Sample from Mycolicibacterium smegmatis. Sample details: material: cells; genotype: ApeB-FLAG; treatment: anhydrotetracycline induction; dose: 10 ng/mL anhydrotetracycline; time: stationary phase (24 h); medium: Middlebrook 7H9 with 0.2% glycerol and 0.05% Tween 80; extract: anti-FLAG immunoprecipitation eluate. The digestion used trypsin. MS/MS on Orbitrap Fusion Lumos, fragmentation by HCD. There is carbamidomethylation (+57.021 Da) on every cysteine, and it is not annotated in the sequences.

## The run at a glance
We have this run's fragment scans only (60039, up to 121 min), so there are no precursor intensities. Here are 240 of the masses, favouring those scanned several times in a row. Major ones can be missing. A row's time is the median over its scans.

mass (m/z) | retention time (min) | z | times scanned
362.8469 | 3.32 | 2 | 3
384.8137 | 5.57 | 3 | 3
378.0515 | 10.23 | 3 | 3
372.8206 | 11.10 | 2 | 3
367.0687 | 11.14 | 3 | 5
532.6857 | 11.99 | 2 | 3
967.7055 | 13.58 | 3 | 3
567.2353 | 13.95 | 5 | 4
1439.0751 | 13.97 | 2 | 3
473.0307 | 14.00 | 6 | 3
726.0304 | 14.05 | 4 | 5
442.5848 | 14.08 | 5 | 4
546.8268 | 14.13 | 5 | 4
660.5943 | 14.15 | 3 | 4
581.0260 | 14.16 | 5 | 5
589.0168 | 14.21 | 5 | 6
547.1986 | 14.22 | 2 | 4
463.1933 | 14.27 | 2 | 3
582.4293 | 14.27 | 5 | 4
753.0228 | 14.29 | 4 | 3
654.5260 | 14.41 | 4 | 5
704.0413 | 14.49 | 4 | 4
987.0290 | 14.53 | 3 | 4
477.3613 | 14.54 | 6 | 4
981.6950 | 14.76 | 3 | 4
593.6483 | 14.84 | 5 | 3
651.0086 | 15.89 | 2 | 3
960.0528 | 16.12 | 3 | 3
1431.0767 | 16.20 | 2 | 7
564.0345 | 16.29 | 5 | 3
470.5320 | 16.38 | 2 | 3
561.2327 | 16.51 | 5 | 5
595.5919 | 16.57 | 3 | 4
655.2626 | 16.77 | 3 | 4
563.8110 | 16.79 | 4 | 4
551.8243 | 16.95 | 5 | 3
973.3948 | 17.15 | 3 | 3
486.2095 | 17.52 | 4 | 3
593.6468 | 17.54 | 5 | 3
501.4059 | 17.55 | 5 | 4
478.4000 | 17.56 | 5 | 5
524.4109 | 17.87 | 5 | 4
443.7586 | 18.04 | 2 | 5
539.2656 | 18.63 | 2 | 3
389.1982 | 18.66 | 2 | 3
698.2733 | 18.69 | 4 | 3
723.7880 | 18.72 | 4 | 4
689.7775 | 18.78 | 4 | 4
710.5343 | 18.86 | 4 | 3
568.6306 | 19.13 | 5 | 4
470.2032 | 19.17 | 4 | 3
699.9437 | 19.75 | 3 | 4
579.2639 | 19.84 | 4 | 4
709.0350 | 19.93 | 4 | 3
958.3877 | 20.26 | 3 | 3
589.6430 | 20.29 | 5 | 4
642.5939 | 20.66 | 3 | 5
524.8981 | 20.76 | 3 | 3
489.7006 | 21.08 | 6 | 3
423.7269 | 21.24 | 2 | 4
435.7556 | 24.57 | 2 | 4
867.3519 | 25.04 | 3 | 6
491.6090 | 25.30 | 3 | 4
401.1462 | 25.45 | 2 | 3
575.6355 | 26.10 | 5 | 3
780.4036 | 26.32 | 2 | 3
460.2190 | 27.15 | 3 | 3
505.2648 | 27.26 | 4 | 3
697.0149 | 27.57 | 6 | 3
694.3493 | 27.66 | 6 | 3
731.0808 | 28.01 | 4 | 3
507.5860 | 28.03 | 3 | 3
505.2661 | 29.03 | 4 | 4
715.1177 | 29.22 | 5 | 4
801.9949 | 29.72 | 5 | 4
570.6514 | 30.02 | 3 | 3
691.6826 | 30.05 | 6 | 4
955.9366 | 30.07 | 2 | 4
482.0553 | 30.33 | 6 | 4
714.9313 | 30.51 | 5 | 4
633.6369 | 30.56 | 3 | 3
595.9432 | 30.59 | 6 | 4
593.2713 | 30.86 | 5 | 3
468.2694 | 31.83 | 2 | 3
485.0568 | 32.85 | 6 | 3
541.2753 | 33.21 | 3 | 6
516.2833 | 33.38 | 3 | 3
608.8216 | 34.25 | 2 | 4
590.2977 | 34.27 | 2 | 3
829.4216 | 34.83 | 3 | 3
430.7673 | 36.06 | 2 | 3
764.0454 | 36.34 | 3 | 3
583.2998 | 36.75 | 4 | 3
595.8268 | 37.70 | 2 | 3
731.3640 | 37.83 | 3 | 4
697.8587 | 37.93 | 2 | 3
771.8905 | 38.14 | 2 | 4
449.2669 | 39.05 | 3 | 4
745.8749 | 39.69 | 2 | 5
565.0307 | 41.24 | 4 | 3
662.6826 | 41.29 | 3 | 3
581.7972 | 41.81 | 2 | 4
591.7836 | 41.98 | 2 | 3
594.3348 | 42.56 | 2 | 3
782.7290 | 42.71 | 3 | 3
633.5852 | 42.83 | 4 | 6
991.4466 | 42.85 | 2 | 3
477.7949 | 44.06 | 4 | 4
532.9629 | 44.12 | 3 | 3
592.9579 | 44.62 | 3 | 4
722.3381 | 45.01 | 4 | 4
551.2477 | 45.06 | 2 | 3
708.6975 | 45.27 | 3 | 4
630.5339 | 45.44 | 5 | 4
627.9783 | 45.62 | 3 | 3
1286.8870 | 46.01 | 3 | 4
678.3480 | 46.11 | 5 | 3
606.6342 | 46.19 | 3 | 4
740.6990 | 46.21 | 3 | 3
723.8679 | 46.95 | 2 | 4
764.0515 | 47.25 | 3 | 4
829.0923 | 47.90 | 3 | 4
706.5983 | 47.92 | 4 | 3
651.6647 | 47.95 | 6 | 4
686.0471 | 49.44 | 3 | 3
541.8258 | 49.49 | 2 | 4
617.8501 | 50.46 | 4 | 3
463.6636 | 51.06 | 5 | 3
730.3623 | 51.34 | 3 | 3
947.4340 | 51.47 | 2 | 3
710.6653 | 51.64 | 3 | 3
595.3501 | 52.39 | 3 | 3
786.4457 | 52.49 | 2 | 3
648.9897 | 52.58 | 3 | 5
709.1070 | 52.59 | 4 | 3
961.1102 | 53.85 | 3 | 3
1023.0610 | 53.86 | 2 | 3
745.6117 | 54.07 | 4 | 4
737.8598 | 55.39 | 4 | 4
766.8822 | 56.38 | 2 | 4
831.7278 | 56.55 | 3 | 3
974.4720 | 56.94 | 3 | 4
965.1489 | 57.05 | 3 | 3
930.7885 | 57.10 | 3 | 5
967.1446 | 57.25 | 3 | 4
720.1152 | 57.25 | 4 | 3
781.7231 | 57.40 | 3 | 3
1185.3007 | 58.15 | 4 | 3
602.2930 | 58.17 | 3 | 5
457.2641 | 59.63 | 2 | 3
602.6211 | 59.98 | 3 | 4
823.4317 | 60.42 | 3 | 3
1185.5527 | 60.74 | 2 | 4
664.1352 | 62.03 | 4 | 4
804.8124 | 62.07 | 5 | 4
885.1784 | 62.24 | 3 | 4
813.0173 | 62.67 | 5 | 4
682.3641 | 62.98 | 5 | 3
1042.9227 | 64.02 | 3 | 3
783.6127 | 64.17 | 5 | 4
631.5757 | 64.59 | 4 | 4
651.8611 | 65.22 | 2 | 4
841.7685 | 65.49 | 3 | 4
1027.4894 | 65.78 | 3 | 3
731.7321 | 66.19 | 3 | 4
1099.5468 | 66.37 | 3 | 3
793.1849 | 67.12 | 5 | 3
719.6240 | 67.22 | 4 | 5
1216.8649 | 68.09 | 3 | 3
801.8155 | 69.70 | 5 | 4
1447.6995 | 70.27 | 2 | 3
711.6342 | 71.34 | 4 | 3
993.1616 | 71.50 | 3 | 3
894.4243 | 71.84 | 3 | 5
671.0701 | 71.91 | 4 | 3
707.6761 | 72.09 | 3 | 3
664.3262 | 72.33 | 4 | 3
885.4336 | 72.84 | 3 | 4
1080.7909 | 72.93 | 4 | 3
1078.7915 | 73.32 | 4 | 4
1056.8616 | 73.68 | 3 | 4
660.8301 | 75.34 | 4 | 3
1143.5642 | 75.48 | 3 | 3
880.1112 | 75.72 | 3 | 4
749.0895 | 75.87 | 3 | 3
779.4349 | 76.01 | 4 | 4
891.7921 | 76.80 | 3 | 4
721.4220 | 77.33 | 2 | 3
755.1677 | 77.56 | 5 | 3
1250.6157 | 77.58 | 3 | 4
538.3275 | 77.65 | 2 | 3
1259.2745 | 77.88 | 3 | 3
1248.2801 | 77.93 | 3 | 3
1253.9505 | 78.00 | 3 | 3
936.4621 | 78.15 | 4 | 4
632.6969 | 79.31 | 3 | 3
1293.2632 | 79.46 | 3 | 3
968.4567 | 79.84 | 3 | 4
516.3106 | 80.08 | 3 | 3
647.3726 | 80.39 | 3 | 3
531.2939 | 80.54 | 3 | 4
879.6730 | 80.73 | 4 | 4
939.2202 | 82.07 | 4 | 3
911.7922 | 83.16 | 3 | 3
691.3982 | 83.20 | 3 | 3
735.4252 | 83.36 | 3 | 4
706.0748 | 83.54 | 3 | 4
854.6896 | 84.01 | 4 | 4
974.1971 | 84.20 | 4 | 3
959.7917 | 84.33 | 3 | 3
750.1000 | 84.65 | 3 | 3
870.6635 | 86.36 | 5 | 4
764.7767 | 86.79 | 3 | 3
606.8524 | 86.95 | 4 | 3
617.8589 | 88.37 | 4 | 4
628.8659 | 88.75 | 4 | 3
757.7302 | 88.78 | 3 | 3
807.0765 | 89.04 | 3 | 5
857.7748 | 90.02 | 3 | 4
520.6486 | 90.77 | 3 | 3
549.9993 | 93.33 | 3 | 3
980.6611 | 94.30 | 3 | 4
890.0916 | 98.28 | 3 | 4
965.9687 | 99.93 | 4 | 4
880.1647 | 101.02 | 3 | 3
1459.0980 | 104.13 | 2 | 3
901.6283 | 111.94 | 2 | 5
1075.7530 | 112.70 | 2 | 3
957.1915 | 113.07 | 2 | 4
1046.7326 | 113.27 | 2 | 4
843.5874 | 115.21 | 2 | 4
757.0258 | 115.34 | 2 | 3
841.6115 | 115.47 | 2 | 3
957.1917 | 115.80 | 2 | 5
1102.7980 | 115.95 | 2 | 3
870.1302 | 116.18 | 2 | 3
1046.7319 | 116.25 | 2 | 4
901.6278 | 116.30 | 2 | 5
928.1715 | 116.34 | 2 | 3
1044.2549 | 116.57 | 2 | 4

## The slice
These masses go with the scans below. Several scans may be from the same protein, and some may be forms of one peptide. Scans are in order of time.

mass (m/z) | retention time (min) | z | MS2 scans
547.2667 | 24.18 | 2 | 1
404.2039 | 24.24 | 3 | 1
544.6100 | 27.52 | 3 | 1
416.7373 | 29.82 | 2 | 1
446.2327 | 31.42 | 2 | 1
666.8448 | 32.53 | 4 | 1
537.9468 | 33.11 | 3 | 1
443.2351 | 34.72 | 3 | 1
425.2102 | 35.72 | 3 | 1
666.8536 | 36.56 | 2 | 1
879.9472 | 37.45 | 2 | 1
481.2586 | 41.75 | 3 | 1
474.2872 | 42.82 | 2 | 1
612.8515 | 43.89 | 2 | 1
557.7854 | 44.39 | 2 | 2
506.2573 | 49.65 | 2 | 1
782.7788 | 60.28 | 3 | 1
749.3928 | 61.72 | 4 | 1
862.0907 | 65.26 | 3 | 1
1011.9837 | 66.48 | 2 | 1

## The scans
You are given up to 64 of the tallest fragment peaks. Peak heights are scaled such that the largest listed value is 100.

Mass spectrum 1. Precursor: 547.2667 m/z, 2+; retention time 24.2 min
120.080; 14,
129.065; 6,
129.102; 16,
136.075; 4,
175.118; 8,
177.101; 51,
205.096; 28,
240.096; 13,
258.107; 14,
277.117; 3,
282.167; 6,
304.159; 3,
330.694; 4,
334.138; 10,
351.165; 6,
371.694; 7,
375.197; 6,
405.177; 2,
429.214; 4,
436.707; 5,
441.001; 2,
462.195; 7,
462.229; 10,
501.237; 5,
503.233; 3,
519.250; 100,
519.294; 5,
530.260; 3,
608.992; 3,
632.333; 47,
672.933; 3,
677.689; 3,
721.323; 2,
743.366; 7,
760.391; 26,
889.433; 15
Hits:
- GFEQIGSAER 99%
Interpreted peaks:
| m/z | ion |
|---|---|
| 519.250 | y5 |
| 177.101 | a2 |
| 632.333 | y6 |
| 205.096 | b2 |
| 760.391 | y7 |
| 889.433 | y8 |
| 258.107 | internal EQ |
| 120.080 | imm. F |
| 240.096 | internal EQ-H2O |
| 334.138 | b3 |
| 462.229 | y4 |
| 175.118 | y1 |
| 462.195 | b4 |
| 371.694 | y7-H2O++ |
| 743.366 | y7-NH3 |
| 375.197 | y3 |
| 436.707 | y8-NH3++ |
| 501.237 | y5-H2O |
| 304.159 | y2 |
| 277.117 | internal FE |
| 405.177 | internal FEQ |

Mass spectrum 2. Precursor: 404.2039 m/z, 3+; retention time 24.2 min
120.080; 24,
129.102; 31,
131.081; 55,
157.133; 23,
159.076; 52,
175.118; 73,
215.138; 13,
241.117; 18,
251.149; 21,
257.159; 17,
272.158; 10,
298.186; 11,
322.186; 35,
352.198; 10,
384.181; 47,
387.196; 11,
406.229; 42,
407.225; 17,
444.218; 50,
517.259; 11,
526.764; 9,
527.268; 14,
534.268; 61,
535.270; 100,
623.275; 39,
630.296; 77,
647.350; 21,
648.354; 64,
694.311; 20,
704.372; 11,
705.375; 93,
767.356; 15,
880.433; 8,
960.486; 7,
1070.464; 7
Hits:
- GTATLHWGPDR 99%
Interpreted peaks:
| m/z | ion |
|---|---|
| 630.296 | y5 |
| 175.118 | y1 |
| 131.081 | a2 |
| 159.076 | b2 |
| 444.218 | y4 |
| 384.181 | y6++ |
| 767.356 | y6 |
| 387.196 | y3 |
| 352.198 | internal TLH |
| 526.764 | y9++ |
| 880.433 | y7 |
Looks chimeric with: TGLEMVR (2+, m/z 403.22): b3 272.158, y4 534.268, y5 647.350, y6 704.372

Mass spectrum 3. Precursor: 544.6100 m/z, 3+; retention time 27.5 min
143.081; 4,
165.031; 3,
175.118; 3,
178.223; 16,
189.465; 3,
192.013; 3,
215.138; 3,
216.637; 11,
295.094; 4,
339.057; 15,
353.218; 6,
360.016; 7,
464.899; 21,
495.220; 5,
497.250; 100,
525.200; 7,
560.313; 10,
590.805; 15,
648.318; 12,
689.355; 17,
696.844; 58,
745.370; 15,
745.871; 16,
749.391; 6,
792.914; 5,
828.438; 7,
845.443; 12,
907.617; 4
Hits:
- AAPPDAAGSISFDTRR 90%
Interpreted peaks:
| m/z | ion |
|---|---|
| 497.250 | y14+++ |
| 696.844 | y13++ |
| 464.899 | y13+++ |
| 745.871 | y14++ M+1 |
| 745.370 | y14++ |
| 590.805 | y11++ |
| 648.318 | y12++ |
| 216.637 | y3++ |
| 143.081 | b2 |
| 175.118 | y1 |

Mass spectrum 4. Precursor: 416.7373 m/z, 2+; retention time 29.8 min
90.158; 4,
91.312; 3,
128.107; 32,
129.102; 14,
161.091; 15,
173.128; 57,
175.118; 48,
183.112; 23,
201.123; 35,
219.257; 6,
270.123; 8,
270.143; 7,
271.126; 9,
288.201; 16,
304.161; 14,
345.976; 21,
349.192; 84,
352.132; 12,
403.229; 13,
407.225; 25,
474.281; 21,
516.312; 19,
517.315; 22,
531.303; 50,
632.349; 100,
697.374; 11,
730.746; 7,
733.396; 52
Hits:
- VTTGWLR 98%
Interpreted peaks:
| m/z | ion |
|---|---|
| 632.349 | y5 |
| 173.128 | a2 |
| 733.396 | y6 |
| 531.303 | y4 |
| 175.118 | y1 |
| 201.123 | b2 |
| 183.112 | b2-H2O |
| 474.281 | y3 |
| 288.201 | y2 |

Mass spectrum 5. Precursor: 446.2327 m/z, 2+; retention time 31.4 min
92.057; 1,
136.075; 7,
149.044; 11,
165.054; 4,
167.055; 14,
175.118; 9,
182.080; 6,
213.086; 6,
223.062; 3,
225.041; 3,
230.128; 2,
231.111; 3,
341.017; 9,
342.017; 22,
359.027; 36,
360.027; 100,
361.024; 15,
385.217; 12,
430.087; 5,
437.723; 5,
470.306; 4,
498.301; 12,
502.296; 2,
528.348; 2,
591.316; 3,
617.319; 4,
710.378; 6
Hits:
- RVEIPDY 45%
Interpreted peaks:
| m/z | ion |
|---|---|
| 498.301 | b4 |
| 385.217 | b3 |
| 136.075 | imm. Y |
| 710.378 | b6 |
| 182.080 | y1 |
| 437.723 | prec-NH3++ |
| 470.306 | a4 |

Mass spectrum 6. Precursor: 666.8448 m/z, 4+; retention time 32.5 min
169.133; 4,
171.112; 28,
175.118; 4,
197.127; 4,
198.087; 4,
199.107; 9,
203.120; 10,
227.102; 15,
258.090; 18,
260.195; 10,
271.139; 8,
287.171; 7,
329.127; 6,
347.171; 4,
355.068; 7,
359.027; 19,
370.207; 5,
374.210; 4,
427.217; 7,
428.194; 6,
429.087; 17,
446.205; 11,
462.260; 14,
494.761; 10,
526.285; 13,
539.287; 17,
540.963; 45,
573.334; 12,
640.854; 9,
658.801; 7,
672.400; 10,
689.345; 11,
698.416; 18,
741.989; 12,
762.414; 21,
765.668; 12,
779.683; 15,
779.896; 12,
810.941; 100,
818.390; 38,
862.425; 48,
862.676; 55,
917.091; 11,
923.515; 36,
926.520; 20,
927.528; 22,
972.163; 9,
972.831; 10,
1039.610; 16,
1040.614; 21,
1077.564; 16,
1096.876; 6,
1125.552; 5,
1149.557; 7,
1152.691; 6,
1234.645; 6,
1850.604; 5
Hits:
- TPVEVYEPEPGSVTVRHDVPVTTR 90%
Interpreted peaks:
| m/z | ion |
|---|---|
| 810.941 | y15++ |
| 862.425 | b16-NH3++ |
| 540.963 | y15+++ |
| 818.390 | b7 |
| 171.112 | a2 |
| 762.414 | y14++ |
| 227.102 | internal EP |
| 526.285 | b5 |
| 573.334 | y5 |
| 689.345 | b6 |
| 672.400 | y6 |
| 640.854 | y11++ |
| 199.107 | b2 |
| 287.171 | y5++ |
| 427.217 | b4 |
| 175.118 | y1 |
| 169.133 | internal PV-CO |
| 197.127 | internal PV |
Looks chimeric with: VAGSMVASGDMAHATHPNYPERHEPGHLIEVNAGPVLK (6+, m/z 665.67): y2 260.195, b5 446.205, y7 698.416, y9 926.520, y10 1039.610, y11 1152.691

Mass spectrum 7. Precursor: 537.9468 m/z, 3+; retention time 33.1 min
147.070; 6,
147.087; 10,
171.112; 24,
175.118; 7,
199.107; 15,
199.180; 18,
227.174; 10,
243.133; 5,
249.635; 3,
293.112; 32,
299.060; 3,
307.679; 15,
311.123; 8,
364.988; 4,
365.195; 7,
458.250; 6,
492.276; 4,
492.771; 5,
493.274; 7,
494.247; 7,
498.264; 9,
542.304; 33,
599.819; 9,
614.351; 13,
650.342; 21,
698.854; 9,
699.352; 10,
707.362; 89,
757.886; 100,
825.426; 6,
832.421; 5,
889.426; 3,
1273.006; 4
Hits:
- PTNTDVAALDRPWR 99%
Interpreted peaks:
| m/z | ion |
|---|---|
| 757.886 | y13++ |
| 707.362 | y12++ |
| 542.304 | y9++ |
| 171.112 | a2 |
| 650.342 | y11++ |
| 199.107 | b2 |
| 307.679 | y4++ |
| 614.351 | y4 |
| 699.352 | y12-NH3++ M+1 |
| 698.854 | y12-NH3++ |
| 599.819 | y10++ |
| 175.118 | y1 |
| 365.195 | y5++ |
| 458.250 | y3 |
| 492.771 | y8++ |

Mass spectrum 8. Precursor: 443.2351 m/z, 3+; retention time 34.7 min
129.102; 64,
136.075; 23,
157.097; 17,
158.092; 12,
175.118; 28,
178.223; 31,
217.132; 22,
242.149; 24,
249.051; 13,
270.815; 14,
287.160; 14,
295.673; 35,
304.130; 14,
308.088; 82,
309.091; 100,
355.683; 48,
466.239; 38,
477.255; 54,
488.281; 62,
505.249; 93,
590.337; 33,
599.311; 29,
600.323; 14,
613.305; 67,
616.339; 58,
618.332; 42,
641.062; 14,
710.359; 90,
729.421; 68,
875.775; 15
Hits:
- GRGYALPFQYR 99%
Interpreted peaks:
| m/z | ion |
|---|---|
| 505.249 | b5 |
| 710.359 | y5 |
| 613.305 | y4 |
| 477.255 | a5 |
| 355.683 | y5++ |
| 618.332 | b6 |
| 466.239 | y3 |
| 590.337 | a6 |
| 175.118 | y1 |
| 136.075 | imm. Y |
| 600.323 | b6-H2O |
| 158.092 | y1-NH3 |

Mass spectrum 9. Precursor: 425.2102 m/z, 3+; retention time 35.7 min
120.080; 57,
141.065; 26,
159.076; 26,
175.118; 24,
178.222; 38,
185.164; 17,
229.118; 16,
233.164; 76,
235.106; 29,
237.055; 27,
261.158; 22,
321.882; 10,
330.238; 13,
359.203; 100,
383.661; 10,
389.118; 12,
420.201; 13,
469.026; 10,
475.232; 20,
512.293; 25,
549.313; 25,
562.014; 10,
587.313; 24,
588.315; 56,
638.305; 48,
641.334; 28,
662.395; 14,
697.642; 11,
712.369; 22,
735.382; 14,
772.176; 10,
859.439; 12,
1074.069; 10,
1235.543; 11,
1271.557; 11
Hits:
- GELDFAESLHR 90%
Interpreted peaks:
| m/z | ion |
|---|---|
| 120.080 | imm. F |
| 641.334 | y5 |
| 159.076 | a2 |
| 512.293 | y4 |
| 175.118 | y1 |
| 712.369 | y6 |
| 859.439 | y7 |

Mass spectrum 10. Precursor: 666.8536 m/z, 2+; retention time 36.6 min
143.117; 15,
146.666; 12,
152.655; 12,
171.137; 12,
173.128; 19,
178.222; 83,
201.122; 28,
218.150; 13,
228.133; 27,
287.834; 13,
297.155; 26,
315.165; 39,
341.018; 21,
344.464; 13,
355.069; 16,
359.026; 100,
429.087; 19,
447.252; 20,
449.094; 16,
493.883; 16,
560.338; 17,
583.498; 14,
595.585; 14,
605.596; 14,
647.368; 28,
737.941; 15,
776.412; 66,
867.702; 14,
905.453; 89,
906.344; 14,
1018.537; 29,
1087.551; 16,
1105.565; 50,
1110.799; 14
Hits:
- GGISLEESLQTAK 99%
Interpreted peaks:
| m/z | ion |
|---|---|
| 905.453 | y8 |
| 776.412 | y7 |
| 1105.565 | y10 |
| 315.165 | b4 |
| 1018.537 | y9 |
| 201.122 | y2-NH3 |
| 647.368 | y6 |
| 228.133 | b3 |
| 297.155 | b4-H2O |
| 447.252 | y4 |
| 560.338 | y5 |
| 1087.551 | y10-H2O |
| 218.150 | y2 |

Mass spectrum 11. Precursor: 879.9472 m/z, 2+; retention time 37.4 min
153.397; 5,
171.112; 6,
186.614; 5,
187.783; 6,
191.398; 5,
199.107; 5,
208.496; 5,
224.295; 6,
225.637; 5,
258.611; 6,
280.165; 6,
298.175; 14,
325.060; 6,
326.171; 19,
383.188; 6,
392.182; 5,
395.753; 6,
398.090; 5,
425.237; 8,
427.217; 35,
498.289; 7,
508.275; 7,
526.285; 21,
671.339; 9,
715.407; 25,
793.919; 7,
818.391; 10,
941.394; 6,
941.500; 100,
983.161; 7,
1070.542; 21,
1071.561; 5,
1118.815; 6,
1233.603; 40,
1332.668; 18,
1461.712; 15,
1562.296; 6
Against scan 6, the neutral mass is about 905.47 Da lighter. Recurring here: that scan's b2, b4, b5 and b7.
Hits:
- TPVEVYEPEPGSVTVR 90%
Interpreted peaks:
| m/z | ion |
|---|---|
| 941.500 | y9 |
| 1233.603 | y11 |
| 427.217 | b4 |
| 715.407 | y7 |
| 1070.542 | y10 |
| 526.285 | b5 |
| 326.171 | internal PVE |
| 1332.668 | y12 |
| 1461.712 | y13 |
| 298.175 | b3 |
| 818.391 | b7 |
| 671.339 | b6-H2O |
| 425.237 | internal PVEV |
| 498.289 | a5 |
| 508.275 | b5-H2O |
| 171.112 | a2 |
| 280.165 | b3-H2O |
| 392.182 | internal EVY |
| 199.107 | b2 |

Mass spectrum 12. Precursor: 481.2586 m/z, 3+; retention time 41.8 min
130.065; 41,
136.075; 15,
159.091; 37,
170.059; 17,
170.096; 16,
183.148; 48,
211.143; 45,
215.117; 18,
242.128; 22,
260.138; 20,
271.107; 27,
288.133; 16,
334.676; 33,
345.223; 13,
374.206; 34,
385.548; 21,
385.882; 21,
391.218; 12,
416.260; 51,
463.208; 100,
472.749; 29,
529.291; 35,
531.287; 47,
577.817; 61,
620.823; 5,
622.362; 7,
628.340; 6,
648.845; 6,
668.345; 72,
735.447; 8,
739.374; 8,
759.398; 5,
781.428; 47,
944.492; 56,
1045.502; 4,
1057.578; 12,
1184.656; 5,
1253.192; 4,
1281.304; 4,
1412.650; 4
Hits:
- WTPLYLHDAGLR 99%
Interpreted peaks:
| m/z | ion |
|---|---|
| 668.345 | y6 |
| 577.817 | y10++ |
| 944.492 | y8 |
| 416.260 | y4 |
| 183.148 | internal PL-CO |
| 531.287 | y5 |
| 781.428 | y7 |
| 211.143 | internal PL |
| 159.091 | imm. W |
| 529.291 | y9++ |
| 374.206 | internal PLY |
| 334.676 | y6++ |
| 472.749 | y8++ |
| 385.882 | y10+++ M+1 |
| 385.548 | y10+++ |
| 260.138 | a2 |
| 288.133 | b2 |
| 136.075 | imm. Y |
| 345.223 | y3 |
| 1057.578 | y9 |
| 391.218 | y7++ |
| 739.374 | internal PLYLHD |
| 628.340 | y11++ |

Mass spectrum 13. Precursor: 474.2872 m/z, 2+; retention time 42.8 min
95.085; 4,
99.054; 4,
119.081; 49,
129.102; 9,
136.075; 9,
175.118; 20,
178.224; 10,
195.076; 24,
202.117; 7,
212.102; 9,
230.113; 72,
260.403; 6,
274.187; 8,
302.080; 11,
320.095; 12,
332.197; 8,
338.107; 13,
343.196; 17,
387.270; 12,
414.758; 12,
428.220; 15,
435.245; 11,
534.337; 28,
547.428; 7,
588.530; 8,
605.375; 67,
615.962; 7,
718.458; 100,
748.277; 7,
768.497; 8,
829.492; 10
Hits:
- TQLAFLVR 99%
Interpreted peaks:
| m/z | ion |
|---|---|
| 718.458 | y6 |
| 230.113 | b2 |
| 605.375 | y5 |
| 534.337 | y4 |
| 175.118 | y1 |
| 343.196 | b3 |
| 387.270 | y3 |
| 829.492 | y7-NH3 |
| 212.102 | b2-H2O |
| 332.197 | internal LAF |
| 274.187 | y2 |
| 202.117 | a2 |

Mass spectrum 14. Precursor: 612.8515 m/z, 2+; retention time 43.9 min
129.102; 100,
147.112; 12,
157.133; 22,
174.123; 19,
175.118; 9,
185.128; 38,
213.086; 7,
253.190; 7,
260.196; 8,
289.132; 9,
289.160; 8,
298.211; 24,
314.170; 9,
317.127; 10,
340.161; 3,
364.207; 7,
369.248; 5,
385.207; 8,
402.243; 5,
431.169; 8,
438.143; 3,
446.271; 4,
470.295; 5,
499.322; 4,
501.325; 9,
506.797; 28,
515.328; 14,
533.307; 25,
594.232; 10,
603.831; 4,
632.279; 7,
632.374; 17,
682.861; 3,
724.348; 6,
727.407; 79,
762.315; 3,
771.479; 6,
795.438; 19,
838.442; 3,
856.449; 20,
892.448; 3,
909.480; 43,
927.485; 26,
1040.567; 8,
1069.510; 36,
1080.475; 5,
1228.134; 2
Hits:
- ALLAEPDLINR 99%
Interpreted peaks:
| m/z | ion |
|---|---|
| 727.407 | y6 |
| 909.480 | y8-H2O |
| 185.128 | b2 |
| 927.485 | y8 |
| 298.211 | b3 |
| 157.133 | a2 |
| 856.449 | y7 |
| 515.328 | y4 |
| 314.170 | internal LAE |
| 175.118 | y1 |
| 1040.567 | y9 |
| 289.160 | y2 |
| 213.086 | internal PD |
| 364.207 | y6++ |
| 369.248 | b4 |
| 402.243 | y3 |
| 838.442 | y7-H2O |

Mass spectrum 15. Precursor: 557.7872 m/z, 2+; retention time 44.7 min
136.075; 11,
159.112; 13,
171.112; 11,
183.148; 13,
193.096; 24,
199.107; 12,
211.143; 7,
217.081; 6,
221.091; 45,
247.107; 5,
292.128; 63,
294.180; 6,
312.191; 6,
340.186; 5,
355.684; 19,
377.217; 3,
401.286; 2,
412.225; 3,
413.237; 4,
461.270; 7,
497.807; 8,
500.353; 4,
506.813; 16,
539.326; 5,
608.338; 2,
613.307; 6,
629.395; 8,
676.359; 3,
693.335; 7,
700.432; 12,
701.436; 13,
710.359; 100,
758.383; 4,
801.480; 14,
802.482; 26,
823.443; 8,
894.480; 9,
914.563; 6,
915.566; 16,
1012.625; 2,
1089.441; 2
Compared with scan 8, the neutral mass is about 213.12 Da lighter. Recurring here: scan 8's y4, y5 and y5++. Shifted by that mass: that scan's b5 to 292.128 (b3 here).
Hits:
- GYALPFQYR 98%
Interpreted peaks:
| m/z | ion |
|---|---|
| 710.359 | y5 |
| 292.128 | b3 |
| 221.091 | b2 |
| 193.096 | a2 |
| 355.684 | y5++ |
| 183.148 | internal LP-CO |
| 136.075 | imm. Y |
| 894.480 | y7 |
| 823.443 | y6 |
| 693.335 | y5-NH3 |
| 211.143 | internal LP |
| 613.307 | y4 |
| 412.225 | y6++ |
Looks chimeric with: TPLTAEVLLR (2+, m/z 556.84): b2 199.107, b3 312.191, y3 401.286, b4 413.237, y4 500.353, y5 629.395, y6 700.432, y7 801.480, y8 914.563

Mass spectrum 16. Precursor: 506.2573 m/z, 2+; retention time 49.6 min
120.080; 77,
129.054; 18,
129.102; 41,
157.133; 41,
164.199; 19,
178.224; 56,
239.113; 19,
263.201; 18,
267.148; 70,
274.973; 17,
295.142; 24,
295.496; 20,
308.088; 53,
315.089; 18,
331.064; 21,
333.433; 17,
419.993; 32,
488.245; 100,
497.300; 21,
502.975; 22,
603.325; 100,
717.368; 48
Hits:
- FFNPLSMR 50%
Interpreted peaks:
| m/z | ion |
|---|---|
| 603.325 | y5 |
| 120.080 | imm. F |
| 267.148 | a2 |
| 717.368 | y6 |
| 295.142 | b2 |

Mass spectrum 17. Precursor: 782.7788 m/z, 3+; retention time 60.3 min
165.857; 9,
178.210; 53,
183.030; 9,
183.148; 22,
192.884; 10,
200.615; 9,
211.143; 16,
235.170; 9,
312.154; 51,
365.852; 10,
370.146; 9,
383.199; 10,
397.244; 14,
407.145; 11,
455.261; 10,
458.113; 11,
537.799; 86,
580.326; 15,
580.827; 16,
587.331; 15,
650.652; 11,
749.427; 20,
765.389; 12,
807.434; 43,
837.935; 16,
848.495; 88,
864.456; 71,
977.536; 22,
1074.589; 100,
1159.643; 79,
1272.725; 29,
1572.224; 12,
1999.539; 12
Hits:
- PLRPGEVVPVDIPLGPSSTLFR 90%
Interpreted peaks:
| m/z | ion |
|---|---|
| 1074.589 | y10 |
| 848.495 | b8 |
| 537.799 | y10++ |
| 1159.643 | b11 |
| 864.456 | y8 |
| 312.154 | internal PVD |
| 807.434 | y7 |
| 1272.725 | b12 |
| 183.148 | a2 |
| 977.536 | y9 |
| 749.427 | b7 |
| 211.143 | b2 |
| 580.827 | b11++ M+1 |
| 580.326 | b11++ |

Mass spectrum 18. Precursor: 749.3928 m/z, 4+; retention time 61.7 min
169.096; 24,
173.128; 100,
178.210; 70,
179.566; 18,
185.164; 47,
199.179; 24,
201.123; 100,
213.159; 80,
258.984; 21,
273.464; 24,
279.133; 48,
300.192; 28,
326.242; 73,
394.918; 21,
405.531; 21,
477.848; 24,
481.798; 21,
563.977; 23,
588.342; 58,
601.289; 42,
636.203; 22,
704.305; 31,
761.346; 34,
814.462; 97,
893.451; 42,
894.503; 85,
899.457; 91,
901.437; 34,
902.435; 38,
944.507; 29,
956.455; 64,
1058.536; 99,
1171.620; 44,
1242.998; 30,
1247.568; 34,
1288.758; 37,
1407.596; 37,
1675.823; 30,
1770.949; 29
Hits:
- SLVPALDRIEVPALICGSFSDNNLHTR 60%
Interpreted peaks:
| m/z | ion |
|---|---|
| 201.123 | b2 |
| 173.128 | a2 |
| 894.503 | b17-NH3++ |
| 956.455 | y8 |
| 588.342 | b11-H2O++ |
| 601.289 | y16+++ |
| 1407.596 | y12 |
| 1247.568 | y11 |
| 901.437 | y16++ |
| 704.305 | y12++ |
| 300.192 | b3 |

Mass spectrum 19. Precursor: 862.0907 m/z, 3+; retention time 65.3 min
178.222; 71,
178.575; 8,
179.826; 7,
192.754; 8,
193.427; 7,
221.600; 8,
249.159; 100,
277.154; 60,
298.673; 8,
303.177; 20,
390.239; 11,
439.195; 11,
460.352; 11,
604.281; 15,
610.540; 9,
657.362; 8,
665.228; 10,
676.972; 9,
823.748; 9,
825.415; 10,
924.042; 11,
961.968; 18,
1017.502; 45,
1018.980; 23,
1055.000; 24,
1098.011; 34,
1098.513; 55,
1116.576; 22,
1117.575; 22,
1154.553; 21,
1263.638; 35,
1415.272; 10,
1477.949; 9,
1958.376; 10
Hits:
- LYLSADTDDVDLFVGVEKWDGAR 90%
Interpreted peaks:
| m/z | ion |
|---|---|
| 249.159 | a2 |
| 277.154 | b2 |
| 1098.513 | y20++ M+1 |
| 1017.502 | y9 |
| 1263.638 | y11 |
| 1098.011 | y20++ |
| 1018.980 | y18++ |
| 1116.576 | y10 |
| 1117.575 | y10 M+1 |
| 1154.553 | y21++ |
| 303.177 | y3 |
| 604.281 | y5 |
| 390.239 | b3 |

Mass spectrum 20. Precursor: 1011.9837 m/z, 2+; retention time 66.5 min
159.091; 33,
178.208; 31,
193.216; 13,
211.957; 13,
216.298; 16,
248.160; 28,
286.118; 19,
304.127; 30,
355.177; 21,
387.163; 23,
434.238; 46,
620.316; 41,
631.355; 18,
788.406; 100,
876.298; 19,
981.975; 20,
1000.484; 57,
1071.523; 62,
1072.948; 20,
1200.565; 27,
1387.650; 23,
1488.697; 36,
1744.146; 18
Hits:
- FSSLTTWEAPDPAWWTK 90%
Interpreted peaks:
| m/z | ion |
|---|---|
| 788.406 | y6 |
| 1071.523 | y9 |
| 1000.484 | y8 |
| 434.238 | y3 |
| 620.316 | y4 |
| 159.091 | imm. W |
| 304.127 | b3-H2O |
| 248.160 | y2 |
| 1200.565 | y10 |
| 387.163 | internal WEA |
| 355.177 | internal PAW |

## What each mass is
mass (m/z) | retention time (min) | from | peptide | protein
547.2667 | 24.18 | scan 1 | GFEQIGSAER | Xaa-Pro dipeptidyl-peptidase C-terminal domain-containing protein (I7FRY2)
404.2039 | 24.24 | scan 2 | GTATLHWGPDR | Xaa-Pro dipeptidyl-peptidase C-terminal domain-containing protein (I7FRY2)
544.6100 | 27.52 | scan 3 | AAPPDAAGSISFDTRR | Xaa-Pro dipeptidyl-peptidase C-terminal domain-containing protein (I7FRY2)
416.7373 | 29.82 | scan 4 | VTTGWLR | Xaa-Pro dipeptidyl-peptidase C-terminal domain-containing protein (I7FRY2)
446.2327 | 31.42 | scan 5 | RVEIPDY (only a guess) | serB, if the peptide is right
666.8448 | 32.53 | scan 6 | TPVEVYEPEPGSVTVRHDVPVTTR | Xaa-Pro dipeptidyl-peptidase C-terminal domain-containing protein (I7FRY2)
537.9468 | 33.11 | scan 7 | PTNTDVAALDRPWR | Xaa-Pro dipeptidyl-peptidase C-terminal domain-containing protein (I7FRY2)
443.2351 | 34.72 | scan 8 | GRGYALPFQYR | Xaa-Pro dipeptidyl-peptidase C-terminal domain-containing protein (I7FRY2)
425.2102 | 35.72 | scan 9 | GELDFAESLHR | serB
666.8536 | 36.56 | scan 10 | GGISLEESLQTAK | NADH:flavin oxidoreductase/nadh oxidase (A0QSY4)
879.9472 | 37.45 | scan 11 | TPVEVYEPEPGSVTVR | Xaa-Pro dipeptidyl-peptidase C-terminal domain-containing protein (I7FRY2)
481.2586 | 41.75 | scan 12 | WTPLYLHDAGLR | Xaa-Pro dipeptidyl-peptidase C-terminal domain-containing protein (I7FRY2)
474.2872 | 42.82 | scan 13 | TQLAFLVR | Xaa-Pro dipeptidyl-peptidase C-terminal domain-containing protein (I7FRY2)
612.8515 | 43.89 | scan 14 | ALLAEPDLINR | NADH:flavin oxidoreductase/nadh oxidase (A0QSY4)
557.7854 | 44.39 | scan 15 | GYALPFQYR | Xaa-Pro dipeptidyl-peptidase C-terminal domain-containing protein (I7FRY2)
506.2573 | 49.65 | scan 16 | FFNPLSMR (uncertain) | NADH:flavin oxidoreductase/nadh oxidase (A0QSY4), if the peptide is right
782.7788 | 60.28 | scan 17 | PLRPGEVVPVDIPLGPSSTLFR | Xaa-Pro dipeptidyl-peptidase C-terminal domain-containing protein (I7FRY2)
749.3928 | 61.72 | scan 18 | SLVPALDRIEVPALICGSFSDNNLHTR (uncertain) | Xaa-Pro dipeptidyl-peptidase C-terminal domain-containing protein (I7FRY2), if the peptide is right
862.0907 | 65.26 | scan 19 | LYLSADTDDVDLFVGVEKWDGAR | Xaa-Pro dipeptidyl-peptidase C-terminal domain-containing protein (I7FRY2)
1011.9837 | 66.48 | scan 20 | FSSLTTWEAPDPAWWTK | Xaa-Pro dipeptidyl-peptidase C-terminal domain-containing protein (I7FRY2)

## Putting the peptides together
- Scans 1, 2, 3, 4, 6, 7, 8, 11, 12, 13, 15, 17, 19 and 20: 14 peptides of Xaa-Pro dipeptidyl-peptidase C-terminal domain-containing protein (MSMEI_5144, I7FRY2). These scans cover residues 2-15, 33-56, 95-105, 115-131, 293-302, 323-330, 370-397, 420-442, 457-463, 488-509 and 543-553 of its 567 residues. Scan 18 may belong here too.
- Scans 10 and 14: 2 peptides of NADH:flavin oxidoreductase/nadh oxidase (MSMEG_1645, A0QSY4). These scans cover residues 235-247 and 355-365 of its 406 residues. Scan 16 may belong here too.